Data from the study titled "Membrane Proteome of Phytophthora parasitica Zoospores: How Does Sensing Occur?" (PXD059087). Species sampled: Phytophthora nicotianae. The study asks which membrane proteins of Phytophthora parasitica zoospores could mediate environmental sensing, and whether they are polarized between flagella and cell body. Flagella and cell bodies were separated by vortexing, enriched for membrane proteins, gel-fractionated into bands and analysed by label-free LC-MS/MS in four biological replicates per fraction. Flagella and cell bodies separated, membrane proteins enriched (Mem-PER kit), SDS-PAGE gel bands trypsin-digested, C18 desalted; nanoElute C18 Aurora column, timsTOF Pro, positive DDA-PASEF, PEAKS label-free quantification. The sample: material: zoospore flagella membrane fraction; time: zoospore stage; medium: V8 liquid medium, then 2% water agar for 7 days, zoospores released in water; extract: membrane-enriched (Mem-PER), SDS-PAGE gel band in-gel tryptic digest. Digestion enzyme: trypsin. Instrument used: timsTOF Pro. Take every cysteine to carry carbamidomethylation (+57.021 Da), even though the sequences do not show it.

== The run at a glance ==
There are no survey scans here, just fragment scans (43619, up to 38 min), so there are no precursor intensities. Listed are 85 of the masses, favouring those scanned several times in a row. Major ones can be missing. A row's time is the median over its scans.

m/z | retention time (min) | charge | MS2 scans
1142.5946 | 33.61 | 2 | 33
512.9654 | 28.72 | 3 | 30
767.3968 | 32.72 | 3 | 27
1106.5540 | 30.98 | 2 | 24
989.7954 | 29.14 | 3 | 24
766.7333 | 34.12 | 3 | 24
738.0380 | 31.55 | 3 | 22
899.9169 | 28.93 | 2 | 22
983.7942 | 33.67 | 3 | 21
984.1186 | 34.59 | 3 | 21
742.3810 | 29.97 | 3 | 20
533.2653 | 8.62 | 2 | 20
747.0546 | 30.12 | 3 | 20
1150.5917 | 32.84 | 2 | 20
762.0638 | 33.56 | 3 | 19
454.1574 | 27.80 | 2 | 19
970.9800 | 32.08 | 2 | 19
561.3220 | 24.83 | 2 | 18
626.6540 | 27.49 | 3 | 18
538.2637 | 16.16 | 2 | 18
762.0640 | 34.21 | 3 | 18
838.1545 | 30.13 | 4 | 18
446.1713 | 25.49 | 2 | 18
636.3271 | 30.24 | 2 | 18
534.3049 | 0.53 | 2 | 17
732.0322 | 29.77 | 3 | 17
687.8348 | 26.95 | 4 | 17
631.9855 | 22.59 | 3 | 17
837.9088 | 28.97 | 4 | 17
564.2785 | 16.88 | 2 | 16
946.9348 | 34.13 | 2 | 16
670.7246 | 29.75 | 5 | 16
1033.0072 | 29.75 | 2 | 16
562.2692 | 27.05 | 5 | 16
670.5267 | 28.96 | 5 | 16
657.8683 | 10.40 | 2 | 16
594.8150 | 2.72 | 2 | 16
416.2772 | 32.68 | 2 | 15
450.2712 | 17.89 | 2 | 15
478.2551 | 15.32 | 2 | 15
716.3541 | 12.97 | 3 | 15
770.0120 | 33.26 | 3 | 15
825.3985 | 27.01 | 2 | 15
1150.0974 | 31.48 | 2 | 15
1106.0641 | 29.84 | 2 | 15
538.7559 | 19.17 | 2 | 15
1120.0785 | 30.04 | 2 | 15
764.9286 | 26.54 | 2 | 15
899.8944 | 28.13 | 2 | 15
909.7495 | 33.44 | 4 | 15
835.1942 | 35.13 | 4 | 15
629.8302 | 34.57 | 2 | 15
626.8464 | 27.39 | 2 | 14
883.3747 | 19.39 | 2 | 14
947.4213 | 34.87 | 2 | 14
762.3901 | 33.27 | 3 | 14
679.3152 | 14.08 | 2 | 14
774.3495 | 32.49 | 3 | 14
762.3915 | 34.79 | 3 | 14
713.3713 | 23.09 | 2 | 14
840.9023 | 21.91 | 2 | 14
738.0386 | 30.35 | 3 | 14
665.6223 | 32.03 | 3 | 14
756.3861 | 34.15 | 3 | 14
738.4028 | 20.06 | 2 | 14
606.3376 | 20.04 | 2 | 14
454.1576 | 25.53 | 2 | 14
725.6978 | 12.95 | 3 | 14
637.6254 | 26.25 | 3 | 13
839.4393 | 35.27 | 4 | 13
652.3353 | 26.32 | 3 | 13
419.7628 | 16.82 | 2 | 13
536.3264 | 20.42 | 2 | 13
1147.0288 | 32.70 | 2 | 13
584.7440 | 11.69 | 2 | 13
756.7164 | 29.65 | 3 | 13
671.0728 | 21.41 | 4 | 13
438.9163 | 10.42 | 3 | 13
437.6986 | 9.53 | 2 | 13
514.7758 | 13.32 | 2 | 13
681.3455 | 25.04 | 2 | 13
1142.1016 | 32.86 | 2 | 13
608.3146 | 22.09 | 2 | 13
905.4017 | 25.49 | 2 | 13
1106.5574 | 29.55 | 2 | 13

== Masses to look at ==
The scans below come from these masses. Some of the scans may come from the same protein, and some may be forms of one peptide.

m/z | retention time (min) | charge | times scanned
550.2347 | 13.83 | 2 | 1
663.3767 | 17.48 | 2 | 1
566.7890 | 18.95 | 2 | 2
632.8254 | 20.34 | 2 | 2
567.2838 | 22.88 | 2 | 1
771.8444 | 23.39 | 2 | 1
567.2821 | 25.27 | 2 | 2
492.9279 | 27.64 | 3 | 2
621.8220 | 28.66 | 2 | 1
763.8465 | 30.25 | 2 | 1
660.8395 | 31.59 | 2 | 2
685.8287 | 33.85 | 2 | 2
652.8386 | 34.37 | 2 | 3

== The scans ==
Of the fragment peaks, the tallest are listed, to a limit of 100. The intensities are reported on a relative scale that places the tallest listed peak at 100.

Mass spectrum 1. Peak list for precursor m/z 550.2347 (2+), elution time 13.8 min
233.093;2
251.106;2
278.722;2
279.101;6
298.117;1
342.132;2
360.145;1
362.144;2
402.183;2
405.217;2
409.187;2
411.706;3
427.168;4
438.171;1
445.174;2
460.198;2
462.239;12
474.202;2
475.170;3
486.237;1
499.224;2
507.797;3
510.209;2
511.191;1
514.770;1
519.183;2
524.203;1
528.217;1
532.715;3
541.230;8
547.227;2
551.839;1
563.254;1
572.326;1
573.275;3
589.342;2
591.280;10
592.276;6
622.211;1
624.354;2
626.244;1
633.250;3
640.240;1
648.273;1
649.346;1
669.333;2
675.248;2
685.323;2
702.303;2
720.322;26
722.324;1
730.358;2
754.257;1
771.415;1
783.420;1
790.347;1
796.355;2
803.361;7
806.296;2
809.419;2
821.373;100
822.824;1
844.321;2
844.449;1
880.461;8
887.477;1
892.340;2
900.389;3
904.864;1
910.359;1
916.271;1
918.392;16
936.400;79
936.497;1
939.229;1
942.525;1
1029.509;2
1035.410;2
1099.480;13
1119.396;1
Possible identities: {"YDTEEWEK": 0.99}
Ions assigned: 462.239 is y3, 591.280 is y4, 720.322 is y5, 821.373 is y6, 936.400 is y7, 279.101 is b2, 573.275 is y4-H2O, 702.303 is y5-H2O, 803.361 is y6-H2O, 402.183 is y6-H2O^2, 918.392 is y7-H2O, 460.198 is y7-NH3^2, 806.296 is b6-H2O, 251.106 is a2, 541.230 is precursor-H2O^2, 342.132 is int(TEE-H2O), 360.145 is int(TEE), 445.174 is int(EEW), 475.170 is int(DTEE)

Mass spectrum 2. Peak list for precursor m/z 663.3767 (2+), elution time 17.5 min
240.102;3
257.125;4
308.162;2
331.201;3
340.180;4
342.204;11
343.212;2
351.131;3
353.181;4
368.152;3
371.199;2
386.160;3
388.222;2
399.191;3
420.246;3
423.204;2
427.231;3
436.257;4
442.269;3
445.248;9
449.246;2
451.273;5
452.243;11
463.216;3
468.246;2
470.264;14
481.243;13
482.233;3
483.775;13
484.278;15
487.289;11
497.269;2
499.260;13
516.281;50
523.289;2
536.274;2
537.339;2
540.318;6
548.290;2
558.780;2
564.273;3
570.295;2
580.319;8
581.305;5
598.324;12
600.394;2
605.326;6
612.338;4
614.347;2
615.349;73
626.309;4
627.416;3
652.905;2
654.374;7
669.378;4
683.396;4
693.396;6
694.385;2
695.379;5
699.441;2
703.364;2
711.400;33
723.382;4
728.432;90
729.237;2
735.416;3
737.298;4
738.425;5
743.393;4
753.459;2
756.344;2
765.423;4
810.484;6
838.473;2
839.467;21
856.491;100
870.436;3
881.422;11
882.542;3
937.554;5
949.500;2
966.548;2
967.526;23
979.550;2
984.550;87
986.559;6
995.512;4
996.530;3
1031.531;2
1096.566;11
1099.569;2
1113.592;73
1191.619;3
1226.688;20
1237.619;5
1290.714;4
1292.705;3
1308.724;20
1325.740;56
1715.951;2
Possible identities: {"VLEQQIVANSPK": 0.99}
Ions assigned: 331.201 is y3, 445.248 is y4, 516.281 is y5, 615.349 is y6, 728.432 is y7, 856.491 is y8, 984.550 is y9, 1113.592 is y10, 1226.688 is y11, 342.204 is b3, 470.264 is b4, 598.324 is b5, 711.400 is b6, 810.484 is b7, 427.231 is y4-H2O, 499.260 is y5-NH3, 838.473 is y8-H2O, 839.467 is y8-NH3, 966.548 is y9-H2O, 967.526 is y9-NH3, 483.775 is y9-H2O^2, 1096.566 is y10-NH3, 548.290 is y10-H2O^2, 605.326 is y11-NH3^2, 580.319 is b5-H2O, 581.305 is b5-NH3, 693.396 is b6-H2O, 694.385 is b6-NH3, 442.269 is a4, 654.374 is precursor-H2O^2, 257.125 is int(QQ), 484.278 is y9-H2O^2 isotope

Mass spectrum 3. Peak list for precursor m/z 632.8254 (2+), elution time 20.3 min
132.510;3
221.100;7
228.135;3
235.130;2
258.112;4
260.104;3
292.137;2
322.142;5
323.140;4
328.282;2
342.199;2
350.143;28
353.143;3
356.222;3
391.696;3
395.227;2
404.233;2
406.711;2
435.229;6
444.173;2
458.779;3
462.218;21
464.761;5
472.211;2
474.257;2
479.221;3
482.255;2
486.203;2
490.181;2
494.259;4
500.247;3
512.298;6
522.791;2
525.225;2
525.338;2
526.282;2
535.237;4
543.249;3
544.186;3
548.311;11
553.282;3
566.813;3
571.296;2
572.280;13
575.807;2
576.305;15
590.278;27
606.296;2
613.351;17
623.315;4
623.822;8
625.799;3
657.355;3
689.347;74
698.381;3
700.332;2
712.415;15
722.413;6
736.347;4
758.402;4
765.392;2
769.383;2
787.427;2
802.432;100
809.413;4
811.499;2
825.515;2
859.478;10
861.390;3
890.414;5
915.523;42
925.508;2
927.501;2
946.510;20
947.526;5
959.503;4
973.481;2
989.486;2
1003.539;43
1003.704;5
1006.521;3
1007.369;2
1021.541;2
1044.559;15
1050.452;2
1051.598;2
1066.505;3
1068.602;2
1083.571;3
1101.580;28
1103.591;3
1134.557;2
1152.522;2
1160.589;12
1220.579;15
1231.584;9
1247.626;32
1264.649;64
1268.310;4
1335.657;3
Possible identities: {"NFGSFVTHVTR": 0.99}
Ions assigned: 512.298 is y4, 613.351 is y5, 712.415 is y6, 859.478 is y7, 946.510 is y8, 1003.539 is y9, 575.807 is y10^2, 890.414 is b8, 989.486 is b9, 464.761 is y8-H2O^2, 566.813 is y10-H2O^2, 535.237 is b5-H2O, 736.347 is b7-NH3, 623.822 is precursor-H2O^2, 1264.649 is precursor
Probably mixed in: YGEILVQEDAK (2+), giving 576.305 is b5, 590.278 is y5, 689.347 is y6, 802.432 is y7, 915.523 is y8, 1044.559 is y9, 1101.580 is y10

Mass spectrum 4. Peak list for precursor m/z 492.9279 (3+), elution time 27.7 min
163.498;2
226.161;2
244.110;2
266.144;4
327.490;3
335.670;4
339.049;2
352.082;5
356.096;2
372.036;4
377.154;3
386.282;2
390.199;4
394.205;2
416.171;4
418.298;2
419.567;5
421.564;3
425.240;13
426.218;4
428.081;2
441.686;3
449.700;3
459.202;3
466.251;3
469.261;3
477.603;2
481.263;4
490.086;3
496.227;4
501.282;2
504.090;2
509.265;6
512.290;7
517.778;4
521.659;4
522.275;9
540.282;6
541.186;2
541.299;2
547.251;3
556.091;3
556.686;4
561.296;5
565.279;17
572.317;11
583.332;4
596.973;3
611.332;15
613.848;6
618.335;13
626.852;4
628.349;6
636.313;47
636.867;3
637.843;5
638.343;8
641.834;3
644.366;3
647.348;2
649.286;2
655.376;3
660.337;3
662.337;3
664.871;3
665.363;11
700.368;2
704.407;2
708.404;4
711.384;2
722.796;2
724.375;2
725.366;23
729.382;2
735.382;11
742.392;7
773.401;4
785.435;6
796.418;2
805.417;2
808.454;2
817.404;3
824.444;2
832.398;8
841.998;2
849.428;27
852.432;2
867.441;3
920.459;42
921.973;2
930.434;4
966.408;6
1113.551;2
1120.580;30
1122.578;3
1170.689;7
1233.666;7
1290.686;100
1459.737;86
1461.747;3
Possible identities: {"WGISLANVADM(ox)KR": 0.99}
Ions assigned: 565.279 is y4, 636.313 is y5, 735.382 is y6, 849.428 is y7, 920.459 is y8, 1120.580 is y10, 1233.666 is y11, 1290.686 is y12, 244.110 is b2, 628.349 is b6, 742.392 is b7, 501.282 is y4-CH4SO, 572.317 is y5-CH4SO, 832.398 is y7-NH3, 426.218 is b4-H2O, 724.375 is b7-H2O, 725.366 is b7-NH3

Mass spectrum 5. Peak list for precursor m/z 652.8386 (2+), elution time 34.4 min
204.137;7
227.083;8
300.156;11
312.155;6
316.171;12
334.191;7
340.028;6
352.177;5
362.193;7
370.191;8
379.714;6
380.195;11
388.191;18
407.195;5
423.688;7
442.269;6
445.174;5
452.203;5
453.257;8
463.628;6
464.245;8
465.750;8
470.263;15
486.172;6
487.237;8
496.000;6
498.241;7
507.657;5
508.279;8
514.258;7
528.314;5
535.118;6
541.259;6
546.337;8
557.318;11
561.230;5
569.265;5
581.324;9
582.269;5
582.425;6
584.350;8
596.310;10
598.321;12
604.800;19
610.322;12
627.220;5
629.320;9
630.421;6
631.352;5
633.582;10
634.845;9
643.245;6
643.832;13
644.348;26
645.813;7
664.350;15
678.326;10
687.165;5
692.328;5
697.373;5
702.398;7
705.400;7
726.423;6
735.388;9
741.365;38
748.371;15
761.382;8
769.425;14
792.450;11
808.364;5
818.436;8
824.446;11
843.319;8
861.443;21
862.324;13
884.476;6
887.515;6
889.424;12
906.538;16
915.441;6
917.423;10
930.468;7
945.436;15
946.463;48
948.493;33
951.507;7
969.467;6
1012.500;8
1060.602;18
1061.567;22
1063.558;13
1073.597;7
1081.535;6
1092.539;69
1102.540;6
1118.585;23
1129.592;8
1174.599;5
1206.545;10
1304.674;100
Compared with scan 4, the neutral mass is about 172.10 Da lighter. Moved by the same mass: that scan's y8 to 748.371 (y7 here), y10 to 948.493 (y9 here), y11 to 1061.567 (y10 here), y12 to 1118.585 (y11 here).
Possible identities: {"WGISLANVADMK": 0.90}
Ions assigned: 748.371 is y7, 861.443 is y8, 948.493 is y9, 1061.567 is y10, 1118.585 is y11, 557.318 is b5, 930.468 is y9-H2O, 824.446 is b8-NH3, 643.832 is precursor-H2O^2, 1304.674 is precursor

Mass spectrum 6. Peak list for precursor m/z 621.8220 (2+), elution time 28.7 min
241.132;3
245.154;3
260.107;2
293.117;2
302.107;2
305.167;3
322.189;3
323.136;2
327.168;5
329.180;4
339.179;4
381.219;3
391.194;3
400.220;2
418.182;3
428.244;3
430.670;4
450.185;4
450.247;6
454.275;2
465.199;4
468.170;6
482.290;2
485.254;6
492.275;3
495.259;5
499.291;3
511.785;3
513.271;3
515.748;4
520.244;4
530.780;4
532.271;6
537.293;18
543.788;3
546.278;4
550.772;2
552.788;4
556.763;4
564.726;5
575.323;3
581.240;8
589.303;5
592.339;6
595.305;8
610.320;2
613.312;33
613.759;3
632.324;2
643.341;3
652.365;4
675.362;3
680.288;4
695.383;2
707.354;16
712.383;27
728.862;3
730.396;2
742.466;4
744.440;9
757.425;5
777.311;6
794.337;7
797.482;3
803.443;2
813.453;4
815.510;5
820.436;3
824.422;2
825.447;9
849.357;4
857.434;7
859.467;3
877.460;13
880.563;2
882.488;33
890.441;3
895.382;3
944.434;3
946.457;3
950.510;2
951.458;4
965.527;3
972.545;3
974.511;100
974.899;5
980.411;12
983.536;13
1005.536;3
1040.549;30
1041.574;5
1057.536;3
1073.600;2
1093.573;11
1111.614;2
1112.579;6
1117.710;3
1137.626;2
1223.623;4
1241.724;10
Possible identities: {"MAGTGLVQFYR": 0.98}
Ions assigned: 485.254 is y3, 613.312 is y4, 712.383 is y5, 882.488 is y7, 983.536 is y8, 492.275 is y8^2, 1040.549 is y9, 260.107 is b3, 418.182 is b5, 595.305 is y4-H2O, 965.527 is y8-H2O, 511.785 is y9-H2O^2, 1093.573 is y10-H2O

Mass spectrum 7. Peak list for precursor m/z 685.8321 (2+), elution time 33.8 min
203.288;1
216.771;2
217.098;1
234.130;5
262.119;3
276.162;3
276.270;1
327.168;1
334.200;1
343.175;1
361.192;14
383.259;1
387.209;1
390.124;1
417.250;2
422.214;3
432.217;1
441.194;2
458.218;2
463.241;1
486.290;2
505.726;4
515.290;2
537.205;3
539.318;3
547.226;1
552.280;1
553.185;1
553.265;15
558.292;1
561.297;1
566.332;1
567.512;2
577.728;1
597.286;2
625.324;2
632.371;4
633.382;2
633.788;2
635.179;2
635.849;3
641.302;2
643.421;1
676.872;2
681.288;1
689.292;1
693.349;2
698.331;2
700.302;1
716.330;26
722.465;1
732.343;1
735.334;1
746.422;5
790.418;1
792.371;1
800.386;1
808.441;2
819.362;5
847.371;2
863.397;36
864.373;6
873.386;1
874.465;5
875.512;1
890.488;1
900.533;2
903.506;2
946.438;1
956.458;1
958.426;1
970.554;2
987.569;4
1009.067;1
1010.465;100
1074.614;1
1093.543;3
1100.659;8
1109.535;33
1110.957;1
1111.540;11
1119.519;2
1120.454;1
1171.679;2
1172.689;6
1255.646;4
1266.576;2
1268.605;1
Possible identities: {"NFVFFYYNEK": 0.99}
Ions assigned: 553.265 is y4, 716.330 is y5, 863.397 is y6, 1010.465 is y7, 1109.535 is y8, 262.119 is b2, 361.192 is b3, 343.175 is b3-H2O, 800.386 is b6-H2O

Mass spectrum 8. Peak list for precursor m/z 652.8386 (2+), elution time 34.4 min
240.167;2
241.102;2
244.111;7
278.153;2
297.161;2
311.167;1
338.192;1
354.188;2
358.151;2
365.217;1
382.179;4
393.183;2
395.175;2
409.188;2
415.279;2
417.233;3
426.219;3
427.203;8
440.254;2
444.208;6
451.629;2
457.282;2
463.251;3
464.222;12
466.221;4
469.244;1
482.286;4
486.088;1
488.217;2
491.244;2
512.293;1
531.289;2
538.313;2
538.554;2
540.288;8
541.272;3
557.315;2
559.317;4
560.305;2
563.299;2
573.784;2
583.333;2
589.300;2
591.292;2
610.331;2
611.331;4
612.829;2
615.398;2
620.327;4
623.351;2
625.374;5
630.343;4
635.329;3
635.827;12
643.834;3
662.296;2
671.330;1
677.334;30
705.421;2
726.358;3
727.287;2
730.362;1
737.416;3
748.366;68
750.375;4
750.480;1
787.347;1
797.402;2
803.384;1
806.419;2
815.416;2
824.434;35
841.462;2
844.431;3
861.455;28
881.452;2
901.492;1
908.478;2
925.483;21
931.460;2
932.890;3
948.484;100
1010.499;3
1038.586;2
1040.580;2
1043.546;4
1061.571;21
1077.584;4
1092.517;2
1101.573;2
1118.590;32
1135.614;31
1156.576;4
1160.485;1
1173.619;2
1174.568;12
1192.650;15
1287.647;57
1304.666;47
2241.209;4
The same precursor as scan 5 and at about the same time. Shared peaks include scan 5's b5, y7, y8, y9, y10 and y11.
Possible identities: {"WGISLANVADMK": 0.99}
Ions assigned: 278.153 is y2, 393.183 is y3, 464.222 is y4, 563.299 is y5, 677.334 is y6, 748.366 is y7, 861.455 is y8, 948.484 is y9, 1061.571 is y10, 531.289 is y10^2, 1118.590 is y11, 244.111 is b2, 557.315 is b5, 841.462 is b8, 730.362 is y7-H2O, 844.431 is y8-NH3, 931.460 is y9-NH3, 1043.546 is y10-H2O, 1101.573 is y11-NH3, 426.219 is b4-H2O, 610.331 is b6-H2O, 824.434 is b8-NH3, 1010.499 is b10-NH3, 643.834 is precursor-H2O^2, 1304.666 is precursor

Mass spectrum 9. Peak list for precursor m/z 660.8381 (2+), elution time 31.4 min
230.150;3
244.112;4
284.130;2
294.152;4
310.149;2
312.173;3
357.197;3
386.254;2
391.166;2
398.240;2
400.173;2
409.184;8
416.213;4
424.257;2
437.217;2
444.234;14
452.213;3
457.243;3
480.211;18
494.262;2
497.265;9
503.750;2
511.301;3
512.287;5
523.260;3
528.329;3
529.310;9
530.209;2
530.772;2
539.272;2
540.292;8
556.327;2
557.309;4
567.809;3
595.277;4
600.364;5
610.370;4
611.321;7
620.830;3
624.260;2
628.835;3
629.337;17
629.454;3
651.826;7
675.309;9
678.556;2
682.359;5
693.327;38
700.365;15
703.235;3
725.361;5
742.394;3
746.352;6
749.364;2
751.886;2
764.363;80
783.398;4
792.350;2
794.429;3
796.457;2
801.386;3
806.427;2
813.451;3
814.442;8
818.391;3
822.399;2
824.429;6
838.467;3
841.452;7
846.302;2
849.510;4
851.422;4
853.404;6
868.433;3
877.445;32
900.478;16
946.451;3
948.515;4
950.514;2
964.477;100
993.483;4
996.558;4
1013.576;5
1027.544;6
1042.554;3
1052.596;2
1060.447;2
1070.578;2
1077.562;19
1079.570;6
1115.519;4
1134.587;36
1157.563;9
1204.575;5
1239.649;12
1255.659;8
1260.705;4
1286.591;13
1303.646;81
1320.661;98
Relative to scan 5, this peptide measures about 16.00 Da heavier. Shared peaks include scan 5's b5. Shifted by that mass: that scan's y7 to 764.363, y8 to 877.445, y9 to 964.477, y10 to 1077.562, y11 to 1134.587.
Possible identities: {"WGISLANVADM(ox)K": 0.99}
Ions assigned: 294.152 is y2, 480.211 is y4, 693.327 is y6, 764.363 is y7, 877.445 is y8, 964.477 is y9, 1077.562 is y10, 1134.587 is y11, 244.112 is b2, 357.197 is b3, 557.309 is b5, 742.394 is b7, 841.452 is b8, 230.150 is y2-CH4SO, 391.166 is y3-H2O, 416.213 is y4-CH4SO, 675.309 is y6-H2O, 700.365 is y7-CH4SO, 746.352 is y7-H2O, 813.451 is y8-CH4SO, 900.478 is y9-CH4SO, 530.772 is y10-NH3^2, 725.361 is b7-NH3, 824.429 is b8-NH3, 628.835 is precursor-CH4SO^2, 651.826 is precursor-H2O^2, 1320.661 is precursor, 398.240 is int(LANV)

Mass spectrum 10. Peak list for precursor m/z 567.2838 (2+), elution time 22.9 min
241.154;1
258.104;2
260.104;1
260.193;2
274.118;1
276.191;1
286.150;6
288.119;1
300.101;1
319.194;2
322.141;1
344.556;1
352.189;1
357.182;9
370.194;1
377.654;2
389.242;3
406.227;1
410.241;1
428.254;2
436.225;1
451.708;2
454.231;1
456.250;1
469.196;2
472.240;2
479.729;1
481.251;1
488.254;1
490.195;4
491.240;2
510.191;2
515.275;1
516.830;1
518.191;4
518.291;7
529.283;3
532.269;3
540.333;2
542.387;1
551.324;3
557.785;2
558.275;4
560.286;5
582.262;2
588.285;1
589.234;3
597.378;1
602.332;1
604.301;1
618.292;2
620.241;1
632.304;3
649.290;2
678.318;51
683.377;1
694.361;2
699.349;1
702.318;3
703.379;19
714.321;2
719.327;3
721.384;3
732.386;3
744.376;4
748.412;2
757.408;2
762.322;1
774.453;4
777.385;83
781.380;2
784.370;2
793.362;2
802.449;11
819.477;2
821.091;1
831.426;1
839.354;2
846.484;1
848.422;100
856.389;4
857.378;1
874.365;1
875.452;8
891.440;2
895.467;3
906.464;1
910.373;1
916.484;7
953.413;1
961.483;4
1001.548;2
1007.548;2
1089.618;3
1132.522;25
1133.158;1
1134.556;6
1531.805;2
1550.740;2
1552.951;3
Possible identities: {"N(deam)GLAVCEEIK": 0.98}
Ions assigned: 260.193 is y2, 389.242 is y3, 518.291 is y4, 678.318 is y5, 777.385 is y6, 848.422 is y7, 481.251 is y8^2, 357.182 is b4, 456.250 is b5, 874.365 is b8, 428.254 is a5, 558.275 is precursor-H2O^2, 518.191 is int(VCEE)

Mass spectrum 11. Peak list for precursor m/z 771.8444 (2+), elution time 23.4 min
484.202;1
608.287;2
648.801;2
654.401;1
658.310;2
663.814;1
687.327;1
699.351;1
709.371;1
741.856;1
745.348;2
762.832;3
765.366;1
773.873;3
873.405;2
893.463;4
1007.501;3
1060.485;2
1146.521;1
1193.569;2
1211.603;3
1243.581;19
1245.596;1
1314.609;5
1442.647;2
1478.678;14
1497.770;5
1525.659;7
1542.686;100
Possible identities: {"(ac)-GEAPSWQHM(ox)WGAK": 0.99}
Ions assigned: 608.287 is y5, 745.348 is y6, 873.405 is y7, 1146.521 is y9, 1243.581 is y10, 1314.609 is y11, 484.202 is b5, 648.801 is y11-H2O^2, 762.832 is precursor-H2O^2, 1542.686 is precursor

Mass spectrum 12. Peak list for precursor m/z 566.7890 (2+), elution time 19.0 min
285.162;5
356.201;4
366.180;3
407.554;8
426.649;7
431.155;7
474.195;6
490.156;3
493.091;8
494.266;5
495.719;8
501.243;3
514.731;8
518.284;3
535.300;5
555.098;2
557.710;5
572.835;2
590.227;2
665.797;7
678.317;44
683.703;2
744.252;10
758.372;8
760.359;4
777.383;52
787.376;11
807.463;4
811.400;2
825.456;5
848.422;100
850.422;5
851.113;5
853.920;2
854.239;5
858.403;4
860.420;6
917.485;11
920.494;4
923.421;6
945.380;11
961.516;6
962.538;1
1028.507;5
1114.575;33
Compared with scan 10, this peptide measures about 0.99 Da lighter. The peaks in common include that scan's y4, y5, y6 and y7.
Possible identities: {"NGLAVCEEIK": 0.99}
Ions assigned: 518.284 is y4, 678.317 is y5, 777.383 is y6, 848.422 is y7, 961.516 is y8, 760.359 is y6-NH3

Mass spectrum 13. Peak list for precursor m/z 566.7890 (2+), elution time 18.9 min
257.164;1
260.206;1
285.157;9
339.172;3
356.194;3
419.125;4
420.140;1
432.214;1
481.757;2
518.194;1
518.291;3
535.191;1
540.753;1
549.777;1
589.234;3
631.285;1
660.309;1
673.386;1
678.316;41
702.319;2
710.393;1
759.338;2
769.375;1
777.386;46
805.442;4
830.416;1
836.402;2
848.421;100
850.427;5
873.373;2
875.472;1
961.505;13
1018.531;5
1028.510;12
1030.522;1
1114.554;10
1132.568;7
Same precursor as scan 12 and at about the same time. Recurring here: scan 12's y4, y5, y6, y7 and y8.
Possible identities: {"NGLAVCEEIK": 0.99}
Ions assigned: 518.291 is y4, 678.316 is y5, 777.386 is y6, 848.421 is y7, 961.505 is y8, 1018.531 is y9, 285.157 is b3, 356.194 is b4, 873.373 is b8, 660.309 is y5-H2O, 830.416 is y7-H2O, 339.172 is b4-NH3, 257.164 is a3, 1132.568 is precursor, 419.125 is int(CEE), 518.194 is int(VCEE)

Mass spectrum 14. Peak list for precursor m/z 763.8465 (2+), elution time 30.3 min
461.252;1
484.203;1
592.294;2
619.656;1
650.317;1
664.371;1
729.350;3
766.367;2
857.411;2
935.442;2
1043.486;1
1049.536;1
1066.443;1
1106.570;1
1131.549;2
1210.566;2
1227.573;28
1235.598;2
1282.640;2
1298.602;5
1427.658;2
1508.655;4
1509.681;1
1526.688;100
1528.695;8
Against scan 11, the neutral mass is about 16.00 Da lighter. Shared peaks include scan 11's b5. Shifted by that mass: that scan's y5 to 592.294, y6 to 729.350, y7 to 857.411, y10 to 1227.573, y11 to 1298.602.
Possible identities: {"(ac)-GEAPSWQHMWGAK": 0.99}
Ions assigned: 461.252 is y4, 592.294 is y5, 729.350 is y6, 857.411 is y7, 1043.486 is y8, 1227.573 is y10, 1298.602 is y11, 1427.658 is y12, 484.203 is b5, 1066.443 is b9, 1526.688 is precursor

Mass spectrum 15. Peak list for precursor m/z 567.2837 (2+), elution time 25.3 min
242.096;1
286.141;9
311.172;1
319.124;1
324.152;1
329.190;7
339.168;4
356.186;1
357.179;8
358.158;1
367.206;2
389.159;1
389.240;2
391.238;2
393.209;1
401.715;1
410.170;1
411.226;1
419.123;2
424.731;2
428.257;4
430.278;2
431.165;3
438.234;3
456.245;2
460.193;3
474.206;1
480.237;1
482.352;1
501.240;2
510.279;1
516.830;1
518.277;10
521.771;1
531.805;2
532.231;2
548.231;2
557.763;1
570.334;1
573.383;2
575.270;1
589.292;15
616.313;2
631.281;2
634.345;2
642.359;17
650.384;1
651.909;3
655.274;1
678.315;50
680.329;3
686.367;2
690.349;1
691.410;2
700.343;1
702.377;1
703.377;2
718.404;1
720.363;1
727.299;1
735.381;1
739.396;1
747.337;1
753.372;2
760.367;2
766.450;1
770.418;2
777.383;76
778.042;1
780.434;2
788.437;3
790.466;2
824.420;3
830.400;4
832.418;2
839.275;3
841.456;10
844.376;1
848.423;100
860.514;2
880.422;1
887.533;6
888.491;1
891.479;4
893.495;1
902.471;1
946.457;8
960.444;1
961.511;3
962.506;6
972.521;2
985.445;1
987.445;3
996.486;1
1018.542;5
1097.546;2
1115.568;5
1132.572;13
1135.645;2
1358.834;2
The same precursor as scan 10, but 2 min later. The peaks in common include that scan's b4, b5, y3, y5, y6 and y7.
Possible identities: {"N(deam)GLAVCEEIK": 0.98}
Ions assigned: 389.240 is y3, 518.277 is y4, 678.315 is y5, 777.383 is y6, 848.423 is y7, 961.511 is y8, 1018.542 is y9, 286.141 is b3, 357.179 is b4, 456.245 is b5, 987.445 is b9, 760.367 is y6-NH3, 830.400 is y7-H2O, 339.168 is b4-H2O, 438.234 is b5-H2O, 727.299 is b7-H2O, 419.123 is int(CEE)

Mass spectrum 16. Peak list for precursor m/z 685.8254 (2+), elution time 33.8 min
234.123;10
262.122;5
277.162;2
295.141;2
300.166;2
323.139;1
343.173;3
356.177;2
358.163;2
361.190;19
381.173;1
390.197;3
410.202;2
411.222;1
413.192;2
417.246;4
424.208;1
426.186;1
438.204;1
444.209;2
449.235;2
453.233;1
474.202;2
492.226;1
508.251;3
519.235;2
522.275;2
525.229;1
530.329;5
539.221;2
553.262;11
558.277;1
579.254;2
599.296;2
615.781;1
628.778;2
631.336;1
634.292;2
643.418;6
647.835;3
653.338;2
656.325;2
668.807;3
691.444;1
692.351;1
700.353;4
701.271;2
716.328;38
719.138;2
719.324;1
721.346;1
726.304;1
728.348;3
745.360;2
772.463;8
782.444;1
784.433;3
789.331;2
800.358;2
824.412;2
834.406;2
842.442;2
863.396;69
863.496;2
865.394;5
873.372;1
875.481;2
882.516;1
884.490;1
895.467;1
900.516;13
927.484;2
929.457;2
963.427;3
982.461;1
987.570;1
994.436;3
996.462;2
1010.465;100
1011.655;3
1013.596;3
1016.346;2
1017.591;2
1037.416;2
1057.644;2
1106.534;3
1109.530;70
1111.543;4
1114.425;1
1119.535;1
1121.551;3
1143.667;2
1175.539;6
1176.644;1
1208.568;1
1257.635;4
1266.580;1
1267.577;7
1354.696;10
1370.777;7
Same precursor as scan 7 and at about the same time. Recurring here: scan 7's b2, b3, y4, y5, y6, y7 and y8.
Possible identities: {"NFVFFYYNEK": 0.99}
Ions assigned: 390.197 is y3, 553.262 is y4, 716.328 is y5, 863.396 is y6, 1010.465 is y7, 1109.530 is y8, 262.122 is b2, 361.190 is b3, 508.251 is b4, 343.173 is b3-H2O, 963.427 is b7-H2O, 234.123 is a2, 474.202 is int(FYY)

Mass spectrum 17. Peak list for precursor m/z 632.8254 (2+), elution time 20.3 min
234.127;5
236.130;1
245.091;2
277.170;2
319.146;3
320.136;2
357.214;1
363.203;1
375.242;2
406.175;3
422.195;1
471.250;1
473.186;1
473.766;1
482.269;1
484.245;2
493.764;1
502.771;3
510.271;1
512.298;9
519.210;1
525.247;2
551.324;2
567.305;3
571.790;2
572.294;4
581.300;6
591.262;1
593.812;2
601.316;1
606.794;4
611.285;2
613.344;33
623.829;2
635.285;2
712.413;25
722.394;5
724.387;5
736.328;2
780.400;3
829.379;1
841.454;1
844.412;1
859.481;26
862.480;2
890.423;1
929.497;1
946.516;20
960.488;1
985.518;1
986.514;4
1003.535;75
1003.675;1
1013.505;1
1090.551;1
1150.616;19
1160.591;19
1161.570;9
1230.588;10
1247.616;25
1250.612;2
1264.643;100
The same precursor as scan 3 and at about the same time. Shared peaks include that scan's b8, y4, y5, y6, y7, y8 and y9.
Possible identities: {"NFGSFVTHVTR": 0.99}
Ions assigned: 375.242 is y3, 512.298 is y4, 613.344 is y5, 712.413 is y6, 859.481 is y7, 946.516 is y8, 473.766 is y8^2, 1003.535 is y9, 1150.616 is y10, 319.146 is b3, 406.175 is b4, 890.423 is b8, 1090.551 is b10, 841.454 is y7-H2O, 929.497 is y8-NH3, 985.518 is y9-H2O, 986.514 is y9-NH3, 493.764 is y9-NH3^2, 567.305 is y10-NH3^2, 245.091 is b2-NH3, 635.285 is b6-NH3, 736.328 is b7-NH3, 234.127 is a2, 623.829 is precursor-H2O^2

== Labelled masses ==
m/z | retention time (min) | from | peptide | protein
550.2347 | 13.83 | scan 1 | YDTEEWEK | Dynein light chain (W2KLH1)
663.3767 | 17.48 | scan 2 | VLEQQIVANSPK | Mitochondrial pyruvate carrier (W2LVE9)
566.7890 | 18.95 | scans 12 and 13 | NGLAVCEEIK | Dynein light chain (W2KLH1)
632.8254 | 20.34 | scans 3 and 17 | NFGSFVTHVTR | Dynein light chain (W2KLH1)
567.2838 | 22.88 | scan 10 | N(deam)GLAVCEEIK | Dynein light chain (W2KLH1)
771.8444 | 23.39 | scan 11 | (ac)-GEAPSWQHM(ox)WGAK | Dynein light chain (W2KLH1)
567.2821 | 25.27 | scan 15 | N(deam)GLAVCEEIK | Dynein light chain (W2KLH1)
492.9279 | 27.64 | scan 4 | WGISLANVADM(ox)KR | Mitochondrial pyruvate carrier (W2LVE9)
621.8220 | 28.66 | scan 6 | MAGTGLVQFYR | Mitochondrial pyruvate carrier (W2LVE9)
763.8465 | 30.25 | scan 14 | (ac)-GEAPSWQHMWGAK | Dynein light chain (W2KLH1)
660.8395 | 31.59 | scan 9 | WGISLANVADM(ox)K | Mitochondrial pyruvate carrier (W2LVE9)
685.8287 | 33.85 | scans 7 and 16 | NFVFFYYNEK | Dynein light chain (W2KLH1)
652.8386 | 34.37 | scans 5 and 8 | WGISLANVADMK | Mitochondrial pyruvate carrier (W2LVE9)

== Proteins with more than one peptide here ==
- Scans 1, 3, 7, 10, 11, 12, 13, 14, 15, 16 and 17: 5 peptides of Dynein light chain (AM587_10016995, W2KLH1). These scans cover residues 2-14, 40-57 and 75-95 of its 103 residues.
- Scans 2, 4, 5, 6, 8 and 9: 4 peptides of Mitochondrial pyruvate carrier (AM587_10014612, W2LVE9). These scans cover residues 13-24, 47-59 and 100-110 of its 126 residues.